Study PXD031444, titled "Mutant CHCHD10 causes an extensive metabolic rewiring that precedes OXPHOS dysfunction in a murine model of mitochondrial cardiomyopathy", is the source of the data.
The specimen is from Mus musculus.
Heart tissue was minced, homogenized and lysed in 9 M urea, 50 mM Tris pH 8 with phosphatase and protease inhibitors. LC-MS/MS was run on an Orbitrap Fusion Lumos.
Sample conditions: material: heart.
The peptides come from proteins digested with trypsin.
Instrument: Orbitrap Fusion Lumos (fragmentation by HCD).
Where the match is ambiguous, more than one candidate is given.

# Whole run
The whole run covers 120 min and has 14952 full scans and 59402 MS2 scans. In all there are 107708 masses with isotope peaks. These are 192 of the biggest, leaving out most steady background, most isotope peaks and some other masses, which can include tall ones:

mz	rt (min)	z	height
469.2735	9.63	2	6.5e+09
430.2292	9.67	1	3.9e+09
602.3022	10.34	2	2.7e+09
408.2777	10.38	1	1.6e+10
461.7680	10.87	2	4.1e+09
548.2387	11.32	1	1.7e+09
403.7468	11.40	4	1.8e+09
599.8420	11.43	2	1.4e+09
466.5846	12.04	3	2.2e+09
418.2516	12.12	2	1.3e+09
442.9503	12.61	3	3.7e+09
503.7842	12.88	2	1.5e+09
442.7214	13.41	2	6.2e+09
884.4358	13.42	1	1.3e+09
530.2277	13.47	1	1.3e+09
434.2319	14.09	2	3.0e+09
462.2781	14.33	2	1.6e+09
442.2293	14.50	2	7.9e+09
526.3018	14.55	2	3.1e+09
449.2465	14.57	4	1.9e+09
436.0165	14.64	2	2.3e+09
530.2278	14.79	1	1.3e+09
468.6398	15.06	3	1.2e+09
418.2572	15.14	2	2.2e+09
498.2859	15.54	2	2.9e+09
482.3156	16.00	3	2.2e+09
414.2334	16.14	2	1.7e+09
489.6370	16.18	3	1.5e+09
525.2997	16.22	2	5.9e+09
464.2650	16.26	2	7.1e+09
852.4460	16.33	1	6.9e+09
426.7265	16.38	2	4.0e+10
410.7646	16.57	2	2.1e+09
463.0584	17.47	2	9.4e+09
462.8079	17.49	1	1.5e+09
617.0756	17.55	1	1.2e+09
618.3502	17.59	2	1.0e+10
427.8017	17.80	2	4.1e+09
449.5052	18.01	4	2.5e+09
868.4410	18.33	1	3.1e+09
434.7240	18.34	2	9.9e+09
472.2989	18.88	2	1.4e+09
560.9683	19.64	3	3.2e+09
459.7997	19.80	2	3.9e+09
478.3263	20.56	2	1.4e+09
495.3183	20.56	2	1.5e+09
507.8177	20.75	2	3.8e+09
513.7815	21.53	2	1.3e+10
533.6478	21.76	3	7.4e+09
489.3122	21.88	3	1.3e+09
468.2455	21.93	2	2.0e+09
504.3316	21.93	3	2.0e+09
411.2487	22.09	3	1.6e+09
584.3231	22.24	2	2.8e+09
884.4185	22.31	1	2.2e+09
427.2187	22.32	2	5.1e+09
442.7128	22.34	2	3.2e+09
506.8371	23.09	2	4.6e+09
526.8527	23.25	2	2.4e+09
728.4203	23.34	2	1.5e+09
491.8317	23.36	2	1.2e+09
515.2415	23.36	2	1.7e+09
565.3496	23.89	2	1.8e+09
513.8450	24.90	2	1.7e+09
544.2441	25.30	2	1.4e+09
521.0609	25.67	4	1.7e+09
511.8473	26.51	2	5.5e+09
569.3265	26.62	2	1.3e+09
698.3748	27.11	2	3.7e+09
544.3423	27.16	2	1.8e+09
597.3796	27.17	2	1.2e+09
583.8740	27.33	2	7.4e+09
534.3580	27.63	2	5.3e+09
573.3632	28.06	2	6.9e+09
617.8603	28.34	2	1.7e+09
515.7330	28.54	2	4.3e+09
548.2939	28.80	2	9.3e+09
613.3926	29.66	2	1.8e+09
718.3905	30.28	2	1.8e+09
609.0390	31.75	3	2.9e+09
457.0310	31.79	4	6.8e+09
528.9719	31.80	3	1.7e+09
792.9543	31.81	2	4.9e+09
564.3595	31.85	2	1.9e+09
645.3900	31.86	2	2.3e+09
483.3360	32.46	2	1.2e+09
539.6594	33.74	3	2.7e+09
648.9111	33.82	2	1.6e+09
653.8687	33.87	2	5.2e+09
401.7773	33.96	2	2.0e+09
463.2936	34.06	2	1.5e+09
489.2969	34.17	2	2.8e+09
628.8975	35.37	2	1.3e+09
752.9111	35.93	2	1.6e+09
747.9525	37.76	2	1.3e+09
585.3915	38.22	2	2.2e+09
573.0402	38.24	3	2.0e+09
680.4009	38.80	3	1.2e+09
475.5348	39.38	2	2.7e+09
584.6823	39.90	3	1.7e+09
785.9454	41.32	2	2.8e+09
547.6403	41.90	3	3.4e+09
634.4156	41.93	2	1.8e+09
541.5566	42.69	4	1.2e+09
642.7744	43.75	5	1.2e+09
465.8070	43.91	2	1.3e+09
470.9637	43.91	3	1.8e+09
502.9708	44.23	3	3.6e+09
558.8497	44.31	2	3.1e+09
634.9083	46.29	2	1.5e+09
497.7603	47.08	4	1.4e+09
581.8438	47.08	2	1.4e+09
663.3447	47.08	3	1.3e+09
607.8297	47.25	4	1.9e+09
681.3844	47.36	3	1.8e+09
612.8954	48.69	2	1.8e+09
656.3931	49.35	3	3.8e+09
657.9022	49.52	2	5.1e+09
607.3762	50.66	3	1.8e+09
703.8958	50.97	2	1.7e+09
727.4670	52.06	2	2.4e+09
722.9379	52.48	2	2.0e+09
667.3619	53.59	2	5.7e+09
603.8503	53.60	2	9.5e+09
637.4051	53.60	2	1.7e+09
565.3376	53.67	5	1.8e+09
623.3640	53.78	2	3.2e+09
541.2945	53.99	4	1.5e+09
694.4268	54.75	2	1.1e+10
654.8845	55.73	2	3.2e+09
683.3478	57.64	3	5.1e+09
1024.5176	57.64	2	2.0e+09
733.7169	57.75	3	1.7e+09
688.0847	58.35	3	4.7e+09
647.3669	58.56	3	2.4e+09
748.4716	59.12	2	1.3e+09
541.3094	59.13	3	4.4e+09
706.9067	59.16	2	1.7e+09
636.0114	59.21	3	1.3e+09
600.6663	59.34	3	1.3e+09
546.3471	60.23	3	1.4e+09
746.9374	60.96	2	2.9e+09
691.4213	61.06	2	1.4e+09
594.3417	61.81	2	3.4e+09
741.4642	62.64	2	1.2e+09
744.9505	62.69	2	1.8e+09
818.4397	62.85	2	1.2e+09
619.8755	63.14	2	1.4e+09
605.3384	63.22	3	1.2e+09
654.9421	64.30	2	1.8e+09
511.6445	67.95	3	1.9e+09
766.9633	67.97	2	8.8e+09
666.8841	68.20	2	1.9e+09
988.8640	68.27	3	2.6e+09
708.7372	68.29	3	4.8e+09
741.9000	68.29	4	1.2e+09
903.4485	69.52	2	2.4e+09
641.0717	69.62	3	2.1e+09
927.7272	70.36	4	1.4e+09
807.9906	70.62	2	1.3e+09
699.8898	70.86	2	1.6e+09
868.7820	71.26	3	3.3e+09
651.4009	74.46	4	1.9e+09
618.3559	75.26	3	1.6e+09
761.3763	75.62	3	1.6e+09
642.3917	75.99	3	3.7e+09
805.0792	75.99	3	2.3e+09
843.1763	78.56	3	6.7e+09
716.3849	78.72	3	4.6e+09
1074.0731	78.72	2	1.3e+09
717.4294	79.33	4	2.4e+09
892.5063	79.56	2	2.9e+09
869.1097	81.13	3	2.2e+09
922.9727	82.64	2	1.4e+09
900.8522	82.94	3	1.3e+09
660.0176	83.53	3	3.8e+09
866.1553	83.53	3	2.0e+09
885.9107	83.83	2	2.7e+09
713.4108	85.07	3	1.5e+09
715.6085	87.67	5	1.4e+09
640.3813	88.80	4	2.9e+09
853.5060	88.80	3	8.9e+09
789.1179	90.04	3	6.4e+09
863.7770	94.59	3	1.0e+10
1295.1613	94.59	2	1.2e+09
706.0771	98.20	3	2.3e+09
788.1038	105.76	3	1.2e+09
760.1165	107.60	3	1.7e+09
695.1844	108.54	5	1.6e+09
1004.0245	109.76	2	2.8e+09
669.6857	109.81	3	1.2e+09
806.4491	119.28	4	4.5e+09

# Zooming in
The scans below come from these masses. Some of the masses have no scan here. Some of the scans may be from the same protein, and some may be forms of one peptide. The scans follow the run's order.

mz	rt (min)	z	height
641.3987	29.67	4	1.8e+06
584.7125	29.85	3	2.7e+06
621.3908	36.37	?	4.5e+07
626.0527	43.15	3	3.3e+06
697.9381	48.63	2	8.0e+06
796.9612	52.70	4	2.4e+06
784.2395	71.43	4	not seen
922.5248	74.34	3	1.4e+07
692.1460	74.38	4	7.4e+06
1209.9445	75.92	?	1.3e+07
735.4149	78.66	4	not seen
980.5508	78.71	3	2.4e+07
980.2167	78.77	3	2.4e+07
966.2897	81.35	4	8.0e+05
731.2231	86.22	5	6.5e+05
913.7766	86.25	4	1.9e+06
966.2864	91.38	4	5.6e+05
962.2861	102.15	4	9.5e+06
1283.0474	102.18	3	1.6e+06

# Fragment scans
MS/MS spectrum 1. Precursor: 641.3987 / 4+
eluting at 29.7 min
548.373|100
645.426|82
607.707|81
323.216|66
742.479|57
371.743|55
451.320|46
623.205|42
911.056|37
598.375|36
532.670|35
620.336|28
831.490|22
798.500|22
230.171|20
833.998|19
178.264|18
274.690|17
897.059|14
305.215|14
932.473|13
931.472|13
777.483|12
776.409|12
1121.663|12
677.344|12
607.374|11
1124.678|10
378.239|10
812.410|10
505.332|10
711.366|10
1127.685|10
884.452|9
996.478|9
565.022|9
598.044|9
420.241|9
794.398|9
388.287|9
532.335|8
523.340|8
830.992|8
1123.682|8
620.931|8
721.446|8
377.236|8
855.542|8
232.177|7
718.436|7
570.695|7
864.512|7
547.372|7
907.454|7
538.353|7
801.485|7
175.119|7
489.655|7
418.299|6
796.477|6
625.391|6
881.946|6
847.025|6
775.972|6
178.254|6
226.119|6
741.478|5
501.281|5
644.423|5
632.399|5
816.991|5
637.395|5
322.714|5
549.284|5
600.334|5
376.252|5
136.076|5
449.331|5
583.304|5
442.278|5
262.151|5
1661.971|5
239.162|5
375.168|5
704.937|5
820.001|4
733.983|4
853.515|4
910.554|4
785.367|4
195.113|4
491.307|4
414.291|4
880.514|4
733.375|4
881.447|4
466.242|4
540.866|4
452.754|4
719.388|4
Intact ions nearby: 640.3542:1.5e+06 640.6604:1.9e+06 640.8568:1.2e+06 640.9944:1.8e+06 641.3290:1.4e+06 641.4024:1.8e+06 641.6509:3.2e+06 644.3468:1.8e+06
Peaks accounted for:
m/z 451.320: y1 +K[TMTpro]
m/z 548.373: y2 +P
m/z 274.690: y2^2+
m/z 645.426: y3 +P
m/z 323.216: y3^2+
m/z 742.479: y4 +P
m/z 371.743: y4^2+
m/z 376.252: b1 +[TMTpro]-A
m/z 620.931: b3^2+ +K[TMTpro]K[TMTpro]
m/z 414.291: b3^3+
m/z 733.983: b5^2+ +PE
m/z 489.655: b5^3+
m/z 798.500: b6^2+ +E
m/z 532.670: b6^3+
m/z 847.025: b7^2+ +P
m/z 565.022: b7^3+
m/z 911.056: b8^2+ +Q
m/z 607.707: b8^3+
m/z 853.515: y5-17
m/z 195.113: internal PP
m/z 226.119: internal PQ
m/z 305.215: intact tag
Shortlist: {"[TMTpro]-AK[TMTpro]K[TMTpro]PEEPQPPPK[TMTpro]": "99%"}
Protein: Titin (Ttn, A2ASS6)

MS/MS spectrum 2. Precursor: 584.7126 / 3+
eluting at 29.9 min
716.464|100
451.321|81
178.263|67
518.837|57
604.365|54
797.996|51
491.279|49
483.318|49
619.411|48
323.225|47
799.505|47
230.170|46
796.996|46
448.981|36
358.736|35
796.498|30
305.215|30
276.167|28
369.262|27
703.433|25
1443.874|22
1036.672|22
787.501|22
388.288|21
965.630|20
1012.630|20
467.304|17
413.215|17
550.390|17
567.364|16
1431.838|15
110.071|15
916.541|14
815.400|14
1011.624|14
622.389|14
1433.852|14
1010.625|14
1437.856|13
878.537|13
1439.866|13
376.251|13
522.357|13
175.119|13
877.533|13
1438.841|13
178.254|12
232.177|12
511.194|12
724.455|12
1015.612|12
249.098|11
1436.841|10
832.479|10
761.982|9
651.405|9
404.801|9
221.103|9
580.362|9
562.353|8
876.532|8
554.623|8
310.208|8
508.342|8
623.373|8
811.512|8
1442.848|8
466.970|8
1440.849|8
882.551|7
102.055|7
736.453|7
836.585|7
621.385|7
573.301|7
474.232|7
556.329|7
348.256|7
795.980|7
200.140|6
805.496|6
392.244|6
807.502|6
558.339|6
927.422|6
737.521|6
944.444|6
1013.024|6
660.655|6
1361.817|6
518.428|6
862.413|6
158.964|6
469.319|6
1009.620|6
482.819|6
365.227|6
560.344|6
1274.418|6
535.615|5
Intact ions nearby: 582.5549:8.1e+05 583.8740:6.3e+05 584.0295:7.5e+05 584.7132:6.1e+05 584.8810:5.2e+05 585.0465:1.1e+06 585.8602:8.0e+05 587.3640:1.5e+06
Peaks accounted for:
m/z 451.321: y1 +K[TMTpro]
m/z 522.357: y2 +A
m/z 619.411: y3 +P
m/z 310.208: y3^2+
m/z 716.464: y4 +P
m/z 358.736: y4^2+
m/z 787.501: y5 +A
m/z 916.541: y6 +E
m/z 1015.612: y7 +V
m/z 737.521: b1 +[TMTpro]-K[TMTpro]
m/z 369.262: b1^2+
m/z 836.585: b2 +V
m/z 965.630: b3 +E
m/z 483.318: b3^2+
m/z 1036.672: b4 +A
m/z 518.837: b4^2+
m/z 567.364: b5^2+ +P
m/z 651.405: b7^2+ +PA
m/z 102.055: imm. E
m/z 305.215: intact tag
Shortlist: {"[TMTpro]-K[TMTpro]VEAPPAK[TMTpro]": "99%"}
Protein: Titin (Ttn, A2ASS6)

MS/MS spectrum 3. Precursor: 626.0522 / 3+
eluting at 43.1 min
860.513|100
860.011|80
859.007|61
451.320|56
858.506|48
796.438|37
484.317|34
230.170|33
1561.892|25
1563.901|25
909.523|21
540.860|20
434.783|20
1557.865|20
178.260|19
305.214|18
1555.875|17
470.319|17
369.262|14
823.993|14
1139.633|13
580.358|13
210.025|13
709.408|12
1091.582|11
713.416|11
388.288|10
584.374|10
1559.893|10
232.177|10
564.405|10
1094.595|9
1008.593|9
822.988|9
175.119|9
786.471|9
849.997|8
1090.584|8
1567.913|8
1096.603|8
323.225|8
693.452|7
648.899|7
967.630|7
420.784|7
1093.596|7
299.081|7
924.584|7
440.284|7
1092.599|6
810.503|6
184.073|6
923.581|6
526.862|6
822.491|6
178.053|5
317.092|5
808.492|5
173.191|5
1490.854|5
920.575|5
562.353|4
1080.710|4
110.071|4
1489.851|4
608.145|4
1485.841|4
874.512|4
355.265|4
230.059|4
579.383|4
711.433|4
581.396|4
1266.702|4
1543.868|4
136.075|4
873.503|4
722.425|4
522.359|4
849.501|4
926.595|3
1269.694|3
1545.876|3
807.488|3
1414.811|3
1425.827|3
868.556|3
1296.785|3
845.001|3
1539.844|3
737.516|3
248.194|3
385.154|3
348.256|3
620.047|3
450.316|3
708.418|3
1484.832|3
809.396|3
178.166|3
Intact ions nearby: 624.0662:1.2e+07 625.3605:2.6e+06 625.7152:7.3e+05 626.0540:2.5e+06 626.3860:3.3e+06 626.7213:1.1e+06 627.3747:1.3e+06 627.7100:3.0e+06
Peaks accounted for:
m/z 451.320: y1 +K[TMTpro]
m/z 580.358: y2 +E
m/z 709.408: y3 +E
m/z 796.438: y4 +S
m/z 909.523: y5 +I
m/z 1008.593: y6 +V
m/z 1139.633: y7 +M
m/z 737.516: b1 +[TMTpro]-K[TMTpro]
m/z 369.262: b1^2+
m/z 868.556: b2 +M
m/z 434.783: b2^2+
m/z 967.630: b3 +V
m/z 484.317: b3^2+
m/z 1080.710: b4 +I
m/z 540.860: b4^2+
m/z 584.374: b5^2+ +S
m/z 1296.785: b6 +E
m/z 648.899: b6^2+
m/z 1425.827: b7 +E
m/z 713.416: b7^2+
m/z 562.353: y2-18
m/z 620.047: parent-18^3+
m/z 305.214: intact tag
Shortlist: {"[TMTpro]-K[TMTpro]MVISEEK[TMTpro]": "99%"}
Protein: Titin (Ttn, A2ASS6)

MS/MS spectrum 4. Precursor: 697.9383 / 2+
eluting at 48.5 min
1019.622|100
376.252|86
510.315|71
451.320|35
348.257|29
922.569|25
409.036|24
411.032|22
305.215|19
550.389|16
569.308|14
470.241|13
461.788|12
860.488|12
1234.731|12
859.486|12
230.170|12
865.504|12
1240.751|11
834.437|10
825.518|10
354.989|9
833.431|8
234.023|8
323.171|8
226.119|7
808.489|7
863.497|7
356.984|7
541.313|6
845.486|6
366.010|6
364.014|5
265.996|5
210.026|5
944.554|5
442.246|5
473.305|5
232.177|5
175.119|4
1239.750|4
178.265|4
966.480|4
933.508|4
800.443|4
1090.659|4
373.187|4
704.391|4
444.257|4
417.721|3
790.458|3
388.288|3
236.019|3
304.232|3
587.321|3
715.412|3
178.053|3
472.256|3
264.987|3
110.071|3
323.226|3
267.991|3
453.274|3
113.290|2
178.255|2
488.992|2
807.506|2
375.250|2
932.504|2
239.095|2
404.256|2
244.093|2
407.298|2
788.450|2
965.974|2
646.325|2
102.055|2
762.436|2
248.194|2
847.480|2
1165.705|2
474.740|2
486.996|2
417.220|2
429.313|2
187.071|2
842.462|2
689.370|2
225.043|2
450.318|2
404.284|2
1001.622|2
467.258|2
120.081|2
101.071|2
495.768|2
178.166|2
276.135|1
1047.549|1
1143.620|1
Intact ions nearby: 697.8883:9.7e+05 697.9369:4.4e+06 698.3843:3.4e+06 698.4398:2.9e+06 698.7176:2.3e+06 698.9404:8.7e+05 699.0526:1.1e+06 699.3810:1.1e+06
Peaks accounted for:
m/z 451.320: y1 +K[TMTpro]
m/z 550.389: y2 +V
m/z 825.518: y4 +QF
m/z 922.569: y5 +P
m/z 461.788: y5^2+
m/z 1019.622: y6 +P
m/z 510.315: y6^2+
m/z 376.252: b1 +[TMTpro]-A
m/z 473.305: b2 +P
m/z 845.486: b5 +PQF
m/z 944.554: b6 +V
m/z 807.506: y4-18
m/z 808.489: y4-17
m/z 453.274: y5-17^2+
m/z 348.257: a1
m/z 226.119: internal PQ
m/z 276.135: internal QF
m/z 323.171: internal PPQ
m/z 373.187: internal PQF
m/z 470.241: internal PPQF
m/z 472.256: internal PQFV
m/z 569.308: internal PPQFV
m/z 101.071: imm. Q
m/z 120.081: imm. F
m/z 305.215: intact tag
Shortlist: {"[TMTpro]-APPQFVK[TMTpro]": "85%"}
Protein: Titin (Ttn, A2ASS6)

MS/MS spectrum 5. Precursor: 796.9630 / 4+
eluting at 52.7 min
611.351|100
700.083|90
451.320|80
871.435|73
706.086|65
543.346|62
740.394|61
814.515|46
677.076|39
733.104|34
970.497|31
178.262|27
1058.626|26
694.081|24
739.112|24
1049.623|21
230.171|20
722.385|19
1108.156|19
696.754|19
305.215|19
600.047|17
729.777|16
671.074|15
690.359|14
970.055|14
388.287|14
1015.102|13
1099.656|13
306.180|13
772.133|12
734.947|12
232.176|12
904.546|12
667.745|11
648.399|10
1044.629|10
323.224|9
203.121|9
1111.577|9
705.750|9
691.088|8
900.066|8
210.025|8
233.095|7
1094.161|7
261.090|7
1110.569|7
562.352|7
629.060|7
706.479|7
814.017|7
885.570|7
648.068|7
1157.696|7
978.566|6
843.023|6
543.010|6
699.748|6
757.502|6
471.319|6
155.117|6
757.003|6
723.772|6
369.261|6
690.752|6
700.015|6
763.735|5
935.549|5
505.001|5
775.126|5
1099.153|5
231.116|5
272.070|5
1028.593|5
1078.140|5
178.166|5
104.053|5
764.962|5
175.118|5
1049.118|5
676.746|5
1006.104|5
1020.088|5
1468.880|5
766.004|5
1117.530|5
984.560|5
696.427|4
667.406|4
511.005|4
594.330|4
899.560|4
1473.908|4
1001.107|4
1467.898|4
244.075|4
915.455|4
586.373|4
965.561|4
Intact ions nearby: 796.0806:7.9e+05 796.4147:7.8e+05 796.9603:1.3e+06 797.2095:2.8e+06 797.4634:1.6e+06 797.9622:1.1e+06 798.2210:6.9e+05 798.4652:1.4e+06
Peaks accounted for:
m/z 451.320: y1 +K[TMTpro]
m/z 611.351: y2 +C[Carbamidomethyl]
m/z 306.180: y2^2+
m/z 740.394: y3 +E
m/z 871.435: y4 +M
m/z 970.497: y5 +V
m/z 369.261: b1^2+ +[TMTpro]-K[TMTpro]
m/z 706.479: b4^2+ +LK[TMTpro]E
m/z 471.319: b4^3+
m/z 757.003: b5^2+ +T
m/z 505.001: b5^3+
m/z 814.515: b6^2+ +N[Deamidated]
m/z 543.346: b6^3+
m/z 843.023: b7^2+ +G
m/z 562.352: b7^3+
m/z 899.560: b8^2+ +L
m/z 600.047: b8^3+
m/z 629.060: b9^3+ +S
m/z 648.068: b10^3+ +G
m/z 1015.102: b11^2+ +S
m/z 677.076: b11^3+
m/z 1058.626: b12^2+ +S
m/z 706.086: b12^3+
m/z 1108.156: b13^2+ +V
m/z 739.112: b13^3+
m/z 1157.696: b14^2+ +V
m/z 772.133: b14^3+
m/z 594.330: y2-17
m/z 722.385: y3-18
m/z 1006.104: b11-18^2+
m/z 1049.623: b12-18^2+
m/z 1099.153: b13-18^2+
m/z 1099.656: b13-17^2+
m/z 203.121: internal VM-28
m/z 231.116: internal VM
m/z 233.095: internal ME-28
m/z 261.090: internal ME
m/z 104.053: imm. M
m/z 305.215: intact tag
m/z 648.399: b10^3+ isotope
m/z 757.502: b5^2+ isotope
m/z 900.066: b8^2+ isotope
Shortlist: {"[TMTpro]-K[TMTpro]LK[TMTpro]ETN[Deamidated]GLSGSSVVMEC[Carbamidomethyl]K[TMTpro]": "90%"}
Protein: Titin (Ttn, A2ASS6)

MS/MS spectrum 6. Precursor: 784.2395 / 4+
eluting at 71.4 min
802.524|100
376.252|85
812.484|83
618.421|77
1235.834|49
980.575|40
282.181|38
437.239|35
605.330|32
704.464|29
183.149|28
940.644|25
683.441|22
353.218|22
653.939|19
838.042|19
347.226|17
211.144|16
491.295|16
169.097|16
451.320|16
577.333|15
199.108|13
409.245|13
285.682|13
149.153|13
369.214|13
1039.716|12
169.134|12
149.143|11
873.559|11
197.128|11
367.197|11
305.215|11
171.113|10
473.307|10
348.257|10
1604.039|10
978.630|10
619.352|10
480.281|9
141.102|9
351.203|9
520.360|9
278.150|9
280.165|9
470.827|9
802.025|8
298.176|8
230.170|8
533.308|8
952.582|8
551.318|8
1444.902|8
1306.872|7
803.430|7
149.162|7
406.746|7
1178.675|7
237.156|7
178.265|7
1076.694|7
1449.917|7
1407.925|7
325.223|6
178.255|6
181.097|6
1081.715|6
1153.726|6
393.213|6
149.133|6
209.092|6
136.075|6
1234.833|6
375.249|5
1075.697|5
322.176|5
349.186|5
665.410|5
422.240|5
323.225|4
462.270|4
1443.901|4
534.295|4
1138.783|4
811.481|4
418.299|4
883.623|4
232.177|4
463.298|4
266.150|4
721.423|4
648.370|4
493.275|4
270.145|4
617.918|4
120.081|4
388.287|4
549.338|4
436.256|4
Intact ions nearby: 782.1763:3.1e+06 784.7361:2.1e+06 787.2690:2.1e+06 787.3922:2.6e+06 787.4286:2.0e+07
Peaks accounted for:
m/z 451.320: y1 +K[TMTpro]
m/z 883.623: y2 +K[TMTpro]
m/z 940.644: y3 +G
m/z 470.827: y3^2+
m/z 1039.716: y4 +V
m/z 520.360: y4^2+
m/z 1138.783: y5 +V
m/z 1235.834: y6 +P
m/z 618.421: y6^2+
m/z 1306.872: y7 +A
m/z 653.939: y7^2+
m/z 1407.925: y8 +T
m/z 704.464: y8^2+
m/z 1604.039: y10 +PV
m/z 802.524: y10^2+
m/z 838.042: y11^2+ +A
m/z 873.559: y12^2+ +A
m/z 978.630: y14^2+ +PI
m/z 376.252: b1 +[TMTpro]-A
m/z 473.307: b2 +P
m/z 683.441: b4 +PI
m/z 812.484: b5 +E
m/z 980.575: b7 +PA
m/z 1178.675: b9 +PT
m/z 348.257: a1
m/z 952.582: a7
m/z 141.102: internal PA-28
m/z 169.097: internal PA
m/z 169.134: internal PV-28
m/z 171.113: internal PT-28
m/z 181.097: internal PT-18
m/z 183.149: internal PI-28
m/z 197.128: internal PV
m/z 199.108: internal PT
m/z 211.144: internal PI
m/z 266.150: internal PAP
m/z 270.145: internal APT
m/z 280.165: internal PVT-18
m/z 282.181: internal PIA
m/z 298.176: internal PVT
m/z 353.218: internal PIAA
m/z 367.197: internal PAPT
m/z 369.214: internal APVT
m/z 409.245: internal PTPI
m/z 437.239: internal PPIE
m/z 480.281: internal PTPIA
m/z 534.295: internal PPIEP
m/z 549.338: internal PIAAPV
m/z 551.318: internal PTPIAA
m/z 577.333: internal PAPTPI
m/z 605.330: internal PPIEPA
m/z 305.215: intact tag
Shortlist: {"[TMTpro]-APPIEPAPTPIAAPVTAPVVGK[TMTpro]K[TMTpro]": "99%"}
Protein: Titin (Ttn, A2ASS6)

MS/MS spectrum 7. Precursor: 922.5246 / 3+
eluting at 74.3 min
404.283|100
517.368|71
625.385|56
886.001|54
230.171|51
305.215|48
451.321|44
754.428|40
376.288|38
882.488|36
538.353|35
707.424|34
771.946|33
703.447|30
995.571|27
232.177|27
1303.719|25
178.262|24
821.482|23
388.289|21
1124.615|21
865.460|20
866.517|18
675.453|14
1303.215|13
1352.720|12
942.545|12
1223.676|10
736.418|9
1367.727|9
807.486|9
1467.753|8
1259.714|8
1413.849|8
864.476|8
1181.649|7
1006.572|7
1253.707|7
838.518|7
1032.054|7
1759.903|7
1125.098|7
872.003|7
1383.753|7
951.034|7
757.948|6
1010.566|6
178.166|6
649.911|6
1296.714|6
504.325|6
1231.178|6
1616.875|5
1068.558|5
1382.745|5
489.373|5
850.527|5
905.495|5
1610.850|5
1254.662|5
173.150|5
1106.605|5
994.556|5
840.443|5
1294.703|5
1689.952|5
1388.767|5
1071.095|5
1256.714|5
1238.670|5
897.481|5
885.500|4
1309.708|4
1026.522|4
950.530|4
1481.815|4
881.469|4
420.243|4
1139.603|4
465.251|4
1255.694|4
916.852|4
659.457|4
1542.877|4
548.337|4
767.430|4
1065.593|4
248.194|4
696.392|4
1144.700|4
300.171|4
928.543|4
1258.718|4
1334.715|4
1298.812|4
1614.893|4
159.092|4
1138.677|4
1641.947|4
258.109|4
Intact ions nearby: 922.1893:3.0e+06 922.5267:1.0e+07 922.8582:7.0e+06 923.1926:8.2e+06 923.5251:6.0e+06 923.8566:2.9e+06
Peaks accounted for:
m/z 451.321: y1 +K[TMTpro]
m/z 538.353: y2 +S
m/z 625.385: y3 +S
m/z 754.428: y4 +E
m/z 882.488: y5 +Q
m/z 995.571: y6 +I
m/z 1124.615: y7 +E
m/z 1223.676: y8 +V
m/z 1352.720: y9 +E
m/z 1467.753: y10 +D
m/z 950.530: y11^2+ +K[TMTpro]
m/z 1032.054: y12^2+ +Y
m/z 1125.098: y13^2+ +W
m/z 1181.649: y14^2+ +L
m/z 404.283: b1 +[TMTpro]-V
m/z 517.368: b2 +L
m/z 703.447: b3 +W
m/z 866.517: b4 +Y
m/z 1298.812: b5 +K[TMTpro]
m/z 649.911: b5^2+
m/z 1413.849: b6 +D
m/z 707.424: b6^2+
m/z 1542.877: b7 +E
m/z 771.946: b7^2+
m/z 1641.947: b8 +V
m/z 821.482: b8^2+
m/z 886.001: b9^2+ +E
m/z 942.545: b10^2+ +I
m/z 1006.572: b11^2+ +Q
m/z 1071.095: b12^2+ +E
m/z 736.418: y4-18
m/z 864.476: y5-18
m/z 865.460: y5-17
m/z 1106.605: y7-18
m/z 1334.715: y9-18
m/z 376.288: a1
m/z 489.373: a2
m/z 675.453: a3
m/z 838.518: a4
m/z 916.852: parent-17^3+
m/z 258.109: internal QE
m/z 300.171: internal LW
m/z 548.337: internal K[TMTpro]D
m/z 840.443: internal YK[TMTpro]DE
m/z 897.481: internal WYK[TMTpro]D
m/z 159.092: imm. W
m/z 305.215: intact tag
m/z 951.034: y11^2+ isotope
Shortlist: {"[TMTpro]-VLWYK[TMTpro]DEVEIQESSK[TMTpro]": "99%"}
Protein: Titin (Ttn, A2ASS6)

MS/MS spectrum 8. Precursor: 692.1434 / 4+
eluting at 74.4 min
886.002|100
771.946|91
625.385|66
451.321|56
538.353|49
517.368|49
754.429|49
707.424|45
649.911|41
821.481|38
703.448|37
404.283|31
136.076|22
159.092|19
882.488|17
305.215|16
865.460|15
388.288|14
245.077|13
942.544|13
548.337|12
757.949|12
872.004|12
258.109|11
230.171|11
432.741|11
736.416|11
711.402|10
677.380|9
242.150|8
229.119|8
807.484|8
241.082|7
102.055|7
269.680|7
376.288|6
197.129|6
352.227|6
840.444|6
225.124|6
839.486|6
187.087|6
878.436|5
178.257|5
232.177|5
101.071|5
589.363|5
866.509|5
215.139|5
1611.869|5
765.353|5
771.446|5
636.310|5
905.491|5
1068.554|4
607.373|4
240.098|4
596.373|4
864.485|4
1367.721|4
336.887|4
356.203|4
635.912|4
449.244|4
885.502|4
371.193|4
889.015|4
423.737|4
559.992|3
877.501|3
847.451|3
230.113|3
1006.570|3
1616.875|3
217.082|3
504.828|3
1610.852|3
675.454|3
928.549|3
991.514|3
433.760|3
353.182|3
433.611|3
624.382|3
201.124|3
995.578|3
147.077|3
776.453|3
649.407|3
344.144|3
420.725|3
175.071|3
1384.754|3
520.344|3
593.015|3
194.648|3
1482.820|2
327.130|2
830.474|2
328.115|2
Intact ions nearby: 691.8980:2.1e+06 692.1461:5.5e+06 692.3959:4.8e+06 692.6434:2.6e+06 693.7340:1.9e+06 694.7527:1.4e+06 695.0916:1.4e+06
The same neutral mass as scan 7, at another charge and at about the same time. Shared peaks include that scan's b10^2+, b11^2+, y1, y2, y3, y4, y5 and y6.
Peaks accounted for:
m/z 451.321: y1 +K[TMTpro]
m/z 538.353: y2 +S
m/z 269.680: y2^2+
m/z 625.385: y3 +S
m/z 754.429: y4 +E
m/z 882.488: y5 +Q
m/z 995.578: y6 +I
m/z 404.283: b1 +[TMTpro]-V
m/z 517.368: b2 +L
m/z 703.448: b3 +W
m/z 866.509: b4 +Y
m/z 649.911: b5^2+ +K[TMTpro]
m/z 707.424: b6^2+ +D
m/z 771.946: b7^2+ +E
m/z 821.481: b8^2+ +V
m/z 886.002: b9^2+ +E
m/z 942.544: b10^2+ +I
m/z 1006.570: b11^2+ +Q
m/z 520.344: y2-18
m/z 607.373: y3-18
m/z 736.416: y4-18
m/z 864.485: y5-18
m/z 865.460: y5-17
m/z 432.741: y5-18^2+
m/z 376.288: a1
m/z 675.454: a3
m/z 147.077: internal SS-28
m/z 175.071: internal SS
m/z 201.124: internal EV-28
m/z 217.082: internal ES
m/z 229.119: internal EV
m/z 230.113: internal QE-28
m/z 240.098: internal QE-18
m/z 242.150: internal IQ
m/z 245.077: internal DE
m/z 258.109: internal QE
m/z 344.144: internal DEV
m/z 353.182: internal EIQ-18
m/z 371.193: internal EIQ
m/z 548.337: internal K[TMTpro]D
m/z 596.373: internal YK[TMTpro]
m/z 677.380: internal K[TMTpro]DE
m/z 711.402: internal YK[TMTpro]D
m/z 776.453: internal K[TMTpro]DEV
m/z 840.444: internal YK[TMTpro]DE
m/z 101.071: imm. Q
m/z 102.055: imm. E
m/z 136.076: imm. Y
m/z 159.092: imm. W
m/z 305.215: intact tag
Shortlist: {"[TMTpro]-VLWYK[TMTpro]DEVEIQESSK[TMTpro]": "99%"}
Protein: Titin (Ttn, A2ASS6)

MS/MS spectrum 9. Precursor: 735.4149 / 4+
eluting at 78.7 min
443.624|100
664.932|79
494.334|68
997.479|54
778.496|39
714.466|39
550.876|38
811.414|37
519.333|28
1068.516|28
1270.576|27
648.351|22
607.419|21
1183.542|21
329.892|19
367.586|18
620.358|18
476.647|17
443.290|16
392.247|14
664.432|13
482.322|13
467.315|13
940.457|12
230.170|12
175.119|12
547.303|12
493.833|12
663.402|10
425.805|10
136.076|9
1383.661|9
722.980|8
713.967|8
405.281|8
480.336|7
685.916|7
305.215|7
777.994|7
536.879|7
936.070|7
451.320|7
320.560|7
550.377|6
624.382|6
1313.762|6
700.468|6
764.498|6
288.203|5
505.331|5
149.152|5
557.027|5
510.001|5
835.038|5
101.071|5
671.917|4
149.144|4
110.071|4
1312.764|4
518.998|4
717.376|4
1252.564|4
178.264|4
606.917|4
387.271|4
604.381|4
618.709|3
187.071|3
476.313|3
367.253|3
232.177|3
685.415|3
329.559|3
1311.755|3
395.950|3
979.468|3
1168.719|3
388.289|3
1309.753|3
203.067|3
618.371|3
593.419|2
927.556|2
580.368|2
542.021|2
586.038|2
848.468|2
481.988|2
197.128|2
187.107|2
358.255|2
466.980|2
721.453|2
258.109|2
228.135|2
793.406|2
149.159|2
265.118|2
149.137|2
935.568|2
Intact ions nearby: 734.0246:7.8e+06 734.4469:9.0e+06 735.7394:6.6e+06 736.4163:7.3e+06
Peaks accounted for:
m/z 175.119: y1 +R
m/z 288.203: y2 +L
m/z 387.271: y3 +V
m/z 547.303: y4 +C[Carbamidomethyl]
m/z 648.351: y5 +T
m/z 811.414: y6 +Y
m/z 940.457: y7 +E
m/z 997.479: y8 +G
m/z 1068.516: y9 +A
m/z 1183.542: y10 +D
m/z 1270.576: y11 +S
m/z 1383.661: y12 +L
m/z 425.805: b2^2+ +[TMTpro]-K[TMTpro]L
m/z 494.334: b3^2+ +H
m/z 329.892: b3^3+
m/z 550.876: b4^2+ +I
m/z 367.586: b4^3+
m/z 607.419: b5^2+ +I
m/z 405.281: b5^3+
m/z 664.932: b6^2+ +D
m/z 443.624: b6^3+
m/z 714.466: b7^2+ +V
m/z 476.647: b7^3+
m/z 778.496: b8^2+ +Q
m/z 519.333: b8^3+
m/z 835.038: b9^2+ +L
m/z 557.027: b9^3+
m/z 586.038: b10^3+ +S
m/z 936.070: b11^2+ +D
m/z 624.382: b11^3+
m/z 793.406: y6-18
m/z 979.468: y8-18
m/z 1252.564: y11-18
m/z 927.556: b11-17^2+
m/z 187.071: internal DA
m/z 203.067: internal SD
m/z 228.135: internal VQ
m/z 258.109: internal AGE
m/z 265.118: internal YT
m/z 101.071: imm. Q
m/z 110.071: imm. H
m/z 136.076: imm. Y
m/z 305.215: intact tag
Shortlist: {"[TMTpro]-K[TMTpro]LHIIDVQLSDAGEYTC[Carbamidomethyl]VLR": "99%"}
Protein: Titin (Ttn, A2ASS6)

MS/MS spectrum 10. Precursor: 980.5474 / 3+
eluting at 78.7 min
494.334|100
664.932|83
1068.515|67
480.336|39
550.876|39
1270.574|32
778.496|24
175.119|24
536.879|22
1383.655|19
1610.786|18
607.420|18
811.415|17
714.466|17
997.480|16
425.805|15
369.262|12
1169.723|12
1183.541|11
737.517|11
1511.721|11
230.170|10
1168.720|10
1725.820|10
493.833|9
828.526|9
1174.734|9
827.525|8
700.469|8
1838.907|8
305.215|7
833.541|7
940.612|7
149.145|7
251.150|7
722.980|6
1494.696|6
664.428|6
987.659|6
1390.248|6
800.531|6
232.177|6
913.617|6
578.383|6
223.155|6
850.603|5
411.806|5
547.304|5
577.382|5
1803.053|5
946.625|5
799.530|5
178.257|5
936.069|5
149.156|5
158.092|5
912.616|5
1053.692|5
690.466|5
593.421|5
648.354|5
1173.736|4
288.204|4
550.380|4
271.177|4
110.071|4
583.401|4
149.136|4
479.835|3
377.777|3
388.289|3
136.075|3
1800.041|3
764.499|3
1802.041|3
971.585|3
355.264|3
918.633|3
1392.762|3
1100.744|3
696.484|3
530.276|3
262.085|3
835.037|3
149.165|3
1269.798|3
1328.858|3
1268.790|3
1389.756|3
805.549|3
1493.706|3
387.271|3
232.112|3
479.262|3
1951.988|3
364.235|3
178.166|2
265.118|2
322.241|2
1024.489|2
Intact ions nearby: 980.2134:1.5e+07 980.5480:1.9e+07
Peaks accounted for:
m/z 175.119: y1 +R
m/z 288.204: y2 +L
m/z 387.271: y3 +V
m/z 547.304: y4 +C[Carbamidomethyl]
m/z 648.354: y5 +T
m/z 811.415: y6 +Y
m/z 997.480: y8 +GE
m/z 1068.515: y9 +A
m/z 1183.541: y10 +D
m/z 1270.574: y11 +S
m/z 1383.655: y12 +L
m/z 1511.721: y13 +Q
m/z 1610.786: y14 +V
m/z 1725.820: y15 +D
m/z 1838.907: y16 +I
m/z 1951.988: y17 +I
m/z 737.517: b1 +[TMTpro]-K[TMTpro]
m/z 369.262: b1^2+
m/z 850.603: b2 +L
m/z 425.805: b2^2+
m/z 987.659: b3 +H
m/z 494.334: b3^2+
m/z 1100.744: b4 +I
m/z 550.876: b4^2+
m/z 607.420: b5^2+ +I
m/z 1328.858: b6 +D
m/z 664.932: b6^2+
m/z 714.466: b7^2+ +V
m/z 778.496: b8^2+ +Q
m/z 835.037: b9^2+ +L
m/z 936.069: b11^2+ +SD
m/z 971.585: b12^2+ +A
m/z 158.092: y1-17
m/z 271.177: y2-17
m/z 530.276: y4-17
m/z 1493.706: y13-18
m/z 1494.696: y13-17
m/z 223.155: internal LH-28
m/z 251.150: internal LH
m/z 262.085: internal TC[Carbamidomethyl]
m/z 265.118: internal YT
m/z 364.235: internal LHI
m/z 479.262: internal HIID
m/z 110.071: imm. H
m/z 136.075: imm. Y
m/z 305.215: intact tag
Shortlist: {"[TMTpro]-K[TMTpro]LHIIDVQLSDAGEYTC[Carbamidomethyl]VLR at M+1": "99%"}
Protein: Titin (Ttn, A2ASS6)

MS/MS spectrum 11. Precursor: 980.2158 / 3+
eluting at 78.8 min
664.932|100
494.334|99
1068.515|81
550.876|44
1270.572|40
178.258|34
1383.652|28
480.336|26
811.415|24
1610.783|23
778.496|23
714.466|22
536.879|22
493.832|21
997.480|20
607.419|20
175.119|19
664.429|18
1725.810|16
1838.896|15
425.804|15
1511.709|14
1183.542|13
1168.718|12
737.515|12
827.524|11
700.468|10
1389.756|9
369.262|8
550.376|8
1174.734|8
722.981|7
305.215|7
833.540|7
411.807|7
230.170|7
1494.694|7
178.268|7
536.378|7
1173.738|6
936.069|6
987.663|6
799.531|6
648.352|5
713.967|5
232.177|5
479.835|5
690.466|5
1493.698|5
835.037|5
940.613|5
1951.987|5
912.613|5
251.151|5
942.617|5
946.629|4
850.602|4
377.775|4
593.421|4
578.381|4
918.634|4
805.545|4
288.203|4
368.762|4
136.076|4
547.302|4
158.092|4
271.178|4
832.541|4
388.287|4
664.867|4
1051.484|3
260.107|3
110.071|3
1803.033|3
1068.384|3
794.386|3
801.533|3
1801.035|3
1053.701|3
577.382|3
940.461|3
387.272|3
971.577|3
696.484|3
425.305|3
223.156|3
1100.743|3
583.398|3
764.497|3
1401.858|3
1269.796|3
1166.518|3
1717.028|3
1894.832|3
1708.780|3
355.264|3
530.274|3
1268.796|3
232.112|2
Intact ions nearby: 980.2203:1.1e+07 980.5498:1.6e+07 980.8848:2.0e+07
Same neutral mass as scan 9, in a different charge state and at about the same time. Shared peaks include that scan's y5, y6, y7, y8, y9, y10, y11 and y12.
Peaks accounted for:
m/z 175.119: y1 +R
m/z 288.203: y2 +L
m/z 387.272: y3 +V
m/z 547.302: y4 +C[Carbamidomethyl]
m/z 648.352: y5 +T
m/z 811.415: y6 +Y
m/z 940.461: y7 +E
m/z 997.480: y8 +G
m/z 1068.515: y9 +A
m/z 1183.542: y10 +D
m/z 1270.572: y11 +S
m/z 1383.652: y12 +L
m/z 1511.709: y13 +Q
m/z 1610.783: y14 +V
m/z 1725.810: y15 +D
m/z 1838.896: y16 +I
m/z 1951.987: y17 +I
m/z 737.515: b1 +[TMTpro]-K[TMTpro]
m/z 369.262: b1^2+
m/z 850.602: b2 +L
m/z 425.804: b2^2+
m/z 987.663: b3 +H
m/z 494.334: b3^2+
m/z 1100.743: b4 +I
m/z 550.876: b4^2+
m/z 607.419: b5^2+ +I
m/z 664.932: b6^2+ +D
m/z 714.466: b7^2+ +V
m/z 778.496: b8^2+ +Q
m/z 835.037: b9^2+ +L
m/z 936.069: b11^2+ +SD
m/z 971.577: b12^2+ +A
m/z 158.092: y1-17
m/z 271.178: y2-17
m/z 530.274: y4-17
m/z 794.386: y6-17
m/z 1051.484: y9-17
m/z 1166.518: y10-17
m/z 1493.698: y13-18
m/z 1494.694: y13-17
m/z 1708.780: y15-17
m/z 223.156: internal LH-28
m/z 232.112: internal C[Carbamidomethyl]V-28
m/z 251.151: internal LH
m/z 260.107: internal C[Carbamidomethyl]V
m/z 110.071: imm. H
m/z 136.076: imm. Y
m/z 305.215: intact tag
Shortlist: {"[TMTpro]-K[TMTpro]LHIIDVQLSDAGEYTC[Carbamidomethyl]VLR": "99%"}
Protein: Titin (Ttn, A2ASS6)

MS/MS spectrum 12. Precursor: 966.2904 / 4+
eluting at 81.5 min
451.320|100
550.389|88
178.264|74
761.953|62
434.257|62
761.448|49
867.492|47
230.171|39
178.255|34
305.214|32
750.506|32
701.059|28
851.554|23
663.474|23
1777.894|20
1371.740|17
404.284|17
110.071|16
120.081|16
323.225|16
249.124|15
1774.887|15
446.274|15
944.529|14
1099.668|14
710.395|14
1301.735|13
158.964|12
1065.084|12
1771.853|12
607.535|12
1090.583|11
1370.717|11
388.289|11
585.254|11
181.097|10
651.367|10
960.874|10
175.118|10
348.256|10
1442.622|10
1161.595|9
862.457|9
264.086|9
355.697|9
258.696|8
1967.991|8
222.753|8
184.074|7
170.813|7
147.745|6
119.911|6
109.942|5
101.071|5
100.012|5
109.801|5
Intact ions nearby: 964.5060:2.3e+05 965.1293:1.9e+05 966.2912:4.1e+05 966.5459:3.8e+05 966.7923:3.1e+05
Peaks accounted for:
m/z 451.320: y1 +K[TMTpro]
m/z 550.389: y2 +V
m/z 663.474: y3 +I
m/z 750.506: y4 +S
m/z 851.554: y5 +T
m/z 1099.668: y7 +TF
m/z 1065.084: y17^2+
m/z 434.257: b1 +[TMTpro]-E
m/z 862.457: b5
m/z 761.448: b8^2+ +VQK[TMTpro]
m/z 867.492: b10^2+ +PD
m/z 249.124: internal TF
m/z 101.071: imm. Q
m/z 120.081: imm. F
m/z 305.214: intact tag
m/z 761.953: b8^2+ isotope
Shortlist: {"[TMTpro]-EPPSFVQK[TMTpro]PDPM[Oxidation]DVLTGSNVTFTSIVK[TMTpro]": "90%"}
Protein: Titin (Ttn, A2ASS6)

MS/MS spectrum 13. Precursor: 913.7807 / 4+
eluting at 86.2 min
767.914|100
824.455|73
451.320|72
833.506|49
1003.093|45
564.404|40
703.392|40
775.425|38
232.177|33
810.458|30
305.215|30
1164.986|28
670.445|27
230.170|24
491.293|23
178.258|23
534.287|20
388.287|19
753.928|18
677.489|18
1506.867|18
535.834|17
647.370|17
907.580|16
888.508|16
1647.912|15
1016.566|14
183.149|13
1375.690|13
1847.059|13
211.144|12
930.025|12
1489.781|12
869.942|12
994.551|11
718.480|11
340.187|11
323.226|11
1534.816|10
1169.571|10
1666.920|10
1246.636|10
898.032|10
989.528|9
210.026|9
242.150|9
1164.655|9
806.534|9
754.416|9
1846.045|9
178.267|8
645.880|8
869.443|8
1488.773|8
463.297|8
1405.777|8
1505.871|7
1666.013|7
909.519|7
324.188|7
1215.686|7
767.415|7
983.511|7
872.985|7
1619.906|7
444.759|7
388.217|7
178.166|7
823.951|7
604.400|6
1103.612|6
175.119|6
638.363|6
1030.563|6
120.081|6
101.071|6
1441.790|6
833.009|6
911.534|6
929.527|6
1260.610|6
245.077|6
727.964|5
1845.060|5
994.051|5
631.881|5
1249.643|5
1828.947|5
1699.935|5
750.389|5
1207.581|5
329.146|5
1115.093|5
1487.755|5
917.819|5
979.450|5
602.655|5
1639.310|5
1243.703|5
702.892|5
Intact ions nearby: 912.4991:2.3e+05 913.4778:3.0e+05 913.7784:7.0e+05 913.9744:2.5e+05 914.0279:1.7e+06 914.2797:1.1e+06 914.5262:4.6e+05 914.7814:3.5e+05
Peaks accounted for:
m/z 451.320: y1 +K[TMTpro]
m/z 564.404: y2 +L
m/z 677.489: y3 +I
m/z 806.534: y4 +E
m/z 907.580: y5 +T
m/z 670.445: y6^2+ +K[TMTpro]
m/z 727.964: y7^2+ +D
m/z 1666.013: y9 +PN
m/z 833.506: y9^2+
m/z 898.032: y10^2+ +E
m/z 1003.093: y12^2+ +PL
m/z 491.293: b1 +[TMTpro]-W
m/z 638.363: b2 +F
m/z 535.834: b3^2+ +K[TMTpro]
m/z 645.880: b5^2+ +GY
m/z 1405.777: b6 +D
m/z 703.392: b6^2+
m/z 1534.816: b7 +E
m/z 767.914: b7^2+
m/z 1647.912: b8 +I
m/z 824.455: b8^2+
m/z 872.985: b9^2+ +P
m/z 929.527: b10^2+ +L
m/z 994.051: b11^2+ +E
m/z 463.297: a1
m/z 1619.906: a8
m/z 909.519: parent-17^4+
m/z 183.149: internal IP-28
m/z 211.144: internal IP
m/z 245.077: internal DE
m/z 340.187: internal EIP
m/z 989.528: internal PNDK[TMTpro]TE
m/z 120.081: imm. F
m/z 305.215: intact tag
m/z 930.025: b10^2+ isotope
m/z 994.551: b11^2+ isotope
Shortlist: {"[TMTpro]-WFK[TMTpro]GYDEIPLEPNDK[TMTpro]TEILK[TMTpro]": "99%"}
Protein: Titin (Ttn, A2ASS6)

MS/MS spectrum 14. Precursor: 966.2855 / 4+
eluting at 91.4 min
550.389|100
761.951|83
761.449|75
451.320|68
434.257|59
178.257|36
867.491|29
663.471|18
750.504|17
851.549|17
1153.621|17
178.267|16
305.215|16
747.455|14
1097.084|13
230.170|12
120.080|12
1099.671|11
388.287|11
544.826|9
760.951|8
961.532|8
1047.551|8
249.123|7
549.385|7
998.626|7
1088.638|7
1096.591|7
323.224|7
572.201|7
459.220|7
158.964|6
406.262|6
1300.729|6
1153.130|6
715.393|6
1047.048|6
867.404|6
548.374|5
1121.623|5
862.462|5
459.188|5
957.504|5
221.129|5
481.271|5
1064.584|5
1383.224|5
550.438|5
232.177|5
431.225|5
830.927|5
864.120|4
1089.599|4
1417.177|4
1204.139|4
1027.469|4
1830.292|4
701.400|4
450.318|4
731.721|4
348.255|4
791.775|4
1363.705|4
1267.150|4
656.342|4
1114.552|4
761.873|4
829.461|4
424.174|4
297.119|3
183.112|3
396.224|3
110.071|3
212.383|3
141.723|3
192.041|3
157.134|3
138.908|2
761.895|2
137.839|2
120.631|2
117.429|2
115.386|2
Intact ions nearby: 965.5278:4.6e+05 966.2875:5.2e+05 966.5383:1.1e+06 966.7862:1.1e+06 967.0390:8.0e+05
The same precursor as scan 12, but 10 min later. The peaks in common include scan 12's b8^2+, b10^2+, y1, y2, y3, y4, y5 and y7.
Peaks accounted for:
m/z 451.320: y1 +K[TMTpro]
m/z 550.389: y2 +V
m/z 663.471: y3 +I
m/z 750.504: y4 +S
m/z 851.549: y5 +T
m/z 998.626: y6 +F
m/z 1099.671: y7 +T
m/z 434.257: b1 +[TMTpro]-E
m/z 715.393: b4 +PPS
m/z 862.462: b5 +F
m/z 961.532: b6 +V
m/z 1089.599: b7 +Q
m/z 761.449: b8^2+ +K[TMTpro]
m/z 867.491: b10^2+ +PD
m/z 1047.048: b13^2+ +PM[Oxidation]D
m/z 1096.591: b14^2+ +V
m/z 1153.130: b15^2+ +L
m/z 1267.150: b18-17^2+
m/z 406.262: a1
m/z 221.129: internal TF-28
m/z 249.123: internal TF
m/z 459.188: internal PM[Oxidation]DV
m/z 572.201: internal PDPM[Oxidation]D
m/z 656.342: internal PPSFVQ
m/z 120.080: imm. F
m/z 305.215: intact tag
m/z 761.951: b8^2+ isotope
m/z 1047.551: b13^2+ isotope
m/z 1097.084: b14^2+ isotope
Shortlist: {"[TMTpro]-EPPSFVQK[TMTpro]PDPM[Oxidation]DVLTGSNVTFTSIVK[TMTpro]": "99%"}
Protein: Titin (Ttn, A2ASS6)

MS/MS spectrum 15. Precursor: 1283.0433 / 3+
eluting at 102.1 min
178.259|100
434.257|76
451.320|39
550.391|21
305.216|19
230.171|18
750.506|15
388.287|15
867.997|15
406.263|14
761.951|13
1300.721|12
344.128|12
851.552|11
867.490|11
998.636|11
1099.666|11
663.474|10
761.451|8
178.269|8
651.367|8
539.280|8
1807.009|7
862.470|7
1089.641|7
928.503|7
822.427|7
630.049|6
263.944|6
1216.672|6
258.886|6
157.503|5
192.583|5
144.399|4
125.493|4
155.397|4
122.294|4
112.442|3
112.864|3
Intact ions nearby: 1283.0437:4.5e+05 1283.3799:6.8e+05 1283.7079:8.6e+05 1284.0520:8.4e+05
Peaks accounted for:
m/z 451.320: y1 +K[TMTpro]
m/z 550.391: y2 +V
m/z 663.474: y3 +I
m/z 750.506: y4 +S
m/z 851.552: y5 +T
m/z 1099.666: y7 +TF
m/z 434.257: b1 +[TMTpro]-E
m/z 862.470: b5
m/z 761.451: b8^2+ +VQK[TMTpro]
m/z 867.490: b10^2+ +PD
m/z 406.263: a1
m/z 344.128: internal DPM
m/z 305.216: intact tag
m/z 761.951: b8^2+ isotope
m/z 867.997: b10^2+ isotope
Shortlist: {"[TMTpro]-EPPSFVQK[TMTpro]PDPMDVLTGSNVTFTSIVK[TMTpro] at M+1": "50%", "[TMTpro]-EPPSFVQK[TMTpro]PDPMDVLTGSN[Deamidated]VTFTSIVK[TMTpro]": "35%"}
The extra dalton could be deamidation or an isotope peak.
Protein: Titin (Ttn, A2ASS6)

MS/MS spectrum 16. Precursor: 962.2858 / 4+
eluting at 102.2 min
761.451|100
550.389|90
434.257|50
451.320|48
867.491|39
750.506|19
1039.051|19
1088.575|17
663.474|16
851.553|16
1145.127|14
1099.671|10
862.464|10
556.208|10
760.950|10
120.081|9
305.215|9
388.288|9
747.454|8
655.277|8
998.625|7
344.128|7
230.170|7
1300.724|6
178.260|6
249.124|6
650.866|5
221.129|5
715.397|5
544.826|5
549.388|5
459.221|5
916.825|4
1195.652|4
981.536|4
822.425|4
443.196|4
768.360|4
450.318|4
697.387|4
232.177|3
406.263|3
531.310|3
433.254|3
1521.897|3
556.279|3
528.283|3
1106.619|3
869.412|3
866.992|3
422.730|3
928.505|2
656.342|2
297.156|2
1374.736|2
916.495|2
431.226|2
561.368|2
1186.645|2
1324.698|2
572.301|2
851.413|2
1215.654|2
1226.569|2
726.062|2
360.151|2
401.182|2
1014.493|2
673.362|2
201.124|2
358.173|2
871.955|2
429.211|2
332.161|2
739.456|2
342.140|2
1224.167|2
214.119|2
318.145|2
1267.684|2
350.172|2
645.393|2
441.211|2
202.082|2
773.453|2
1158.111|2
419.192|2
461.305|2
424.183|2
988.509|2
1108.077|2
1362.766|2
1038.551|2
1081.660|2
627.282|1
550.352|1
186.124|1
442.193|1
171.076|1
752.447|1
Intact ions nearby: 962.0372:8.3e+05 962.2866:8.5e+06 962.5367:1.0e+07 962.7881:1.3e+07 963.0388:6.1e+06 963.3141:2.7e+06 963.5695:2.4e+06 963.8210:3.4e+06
Against scan 14, the neutral mass is about 16.00 Da lighter. The peaks in common include that scan's b10^2+, y1, y2, y3, y4, y5, y6 and y7. Moved by the same mass, divided by the ion's charge: scan 14's b13^2+ to 1039.051, b15^2+ to 1145.127.
Peaks accounted for:
m/z 451.320: y1 +K[TMTpro]
m/z 550.389: y2 +V
m/z 663.474: y3 +I
m/z 750.506: y4 +S
m/z 851.553: y5 +T
m/z 998.625: y6 +F
m/z 1099.671: y7 +T
m/z 434.257: b1 +[TMTpro]-E
m/z 531.310: b2 +P
m/z 715.397: b4 +PS
m/z 862.464: b5 +F
m/z 1521.897: b8 +VQK[TMTpro]
m/z 761.451: b8^2+
m/z 867.491: b10^2+ +PD
m/z 981.536: b12^2+ +PM
m/z 1039.051: b13^2+ +D
m/z 1145.127: b15^2+ +VL
m/z 1195.652: b16^2+ +T
m/z 1224.167: b17^2+ +G
m/z 1267.684: b18^2+ +S
m/z 1324.698: b19^2+ +N
m/z 1081.660: y7-18
m/z 697.387: b4-18
m/z 752.447: b8-18^2+
m/z 1186.645: b16-18^2+
m/z 1215.654: b17-17^2+
m/z 406.263: a1
m/z 186.124: internal NV-28
m/z 201.124: internal VT
m/z 202.082: internal SN
m/z 214.119: internal NV
m/z 221.129: internal TF-28
m/z 249.124: internal TF
m/z 332.161: internal PSF
m/z 344.128: internal DPM
m/z 350.172: internal TFT
m/z 358.173: internal GSNV
m/z 360.151: internal TGSN
m/z 429.211: internal PPSF
m/z 443.196: internal PMDV
m/z 528.283: internal PPSFV
m/z 556.208: internal PDPMD
m/z 556.279: internal PMDVL
m/z 561.368: internal QK[TMTpro]
m/z 645.393: internal K[TMTpro]PD
m/z 655.277: internal PDPMDV
m/z 656.342: internal PPSFVQ
m/z 773.453: internal QK[TMTpro]PD
m/z 120.081: imm. F
m/z 305.215: intact tag
Shortlist: {"[TMTpro]-EPPSFVQK[TMTpro]PDPMDVLTGSNVTFTSIVK[TMTpro]": "99%"}
Protein: Titin (Ttn, A2ASS6)

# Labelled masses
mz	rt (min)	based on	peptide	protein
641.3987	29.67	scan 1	[TMTpro]-AK[TMTpro]K[TMTpro]PEEPQPPPK[TMTpro]	Ttn
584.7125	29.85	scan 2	[TMTpro]-K[TMTpro]VEAPPAK[TMTpro]	Ttn
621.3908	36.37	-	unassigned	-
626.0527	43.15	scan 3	[TMTpro]-K[TMTpro]MVISEEK[TMTpro]	Ttn
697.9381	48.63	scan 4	[TMTpro]-APPQFVK[TMTpro]	Ttn
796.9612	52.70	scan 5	[TMTpro]-K[TMTpro]LK[TMTpro]ETN[Deamidated]GLSGSSVVMEC[Carbamidomethyl]K[TMTpro]	Ttn
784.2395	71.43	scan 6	[TMTpro]-APPIEPAPTPIAAPVTAPVVGK[TMTpro]K[TMTpro]	Ttn
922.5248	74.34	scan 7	[TMTpro]-VLWYK[TMTpro]DEVEIQESSK[TMTpro]	Ttn
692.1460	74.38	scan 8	[TMTpro]-VLWYK[TMTpro]DEVEIQESSK[TMTpro]	Ttn
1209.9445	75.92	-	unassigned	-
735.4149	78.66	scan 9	[TMTpro]-K[TMTpro]LHIIDVQLSDAGEYTC[Carbamidomethyl]VLR	Ttn
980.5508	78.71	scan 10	[TMTpro]-K[TMTpro]LHIIDVQLSDAGEYTC[Carbamidomethyl]VLR at M+1	Ttn
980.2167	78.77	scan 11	[TMTpro]-K[TMTpro]LHIIDVQLSDAGEYTC[Carbamidomethyl]VLR	Ttn
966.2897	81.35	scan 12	[TMTpro]-EPPSFVQK[TMTpro]PDPM[Oxidation]DVLTGSNVTFTSIVK[TMTpro]	Ttn
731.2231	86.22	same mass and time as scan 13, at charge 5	[TMTpro]-WFK[TMTpro]GYDEIPLEPNDK[TMTpro]TEILK[TMTpro]	Ttn
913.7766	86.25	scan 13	[TMTpro]-WFK[TMTpro]GYDEIPLEPNDK[TMTpro]TEILK[TMTpro]	Ttn
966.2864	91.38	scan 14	[TMTpro]-EPPSFVQK[TMTpro]PDPM[Oxidation]DVLTGSNVTFTSIVK[TMTpro]	Ttn
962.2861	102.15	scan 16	[TMTpro]-EPPSFVQK[TMTpro]PDPMDVLTGSNVTFTSIVK[TMTpro]	Ttn
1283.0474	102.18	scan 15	[TMTpro]-EPPSFVQK[TMTpro]PDPMDVLTGSNVTFTSIVK[TMTpro] at M+1 (uncertain)	Ttn

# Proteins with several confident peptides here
- Scans 1, 2, 3, 4, 5, 6, 7, 8, 9, 10, 11, 12, 13, 14, 15 and 16: 10 peptides of Titin (Ttn, A2ASS6). These scans cover residues 8225-8239, 8378-8384, 8575-8592, 8661-8687, 10125-10132, 10956-10963, 12763-12774, 12824-12846, 12963-12982 and 13127-13146 of its 35213 residues.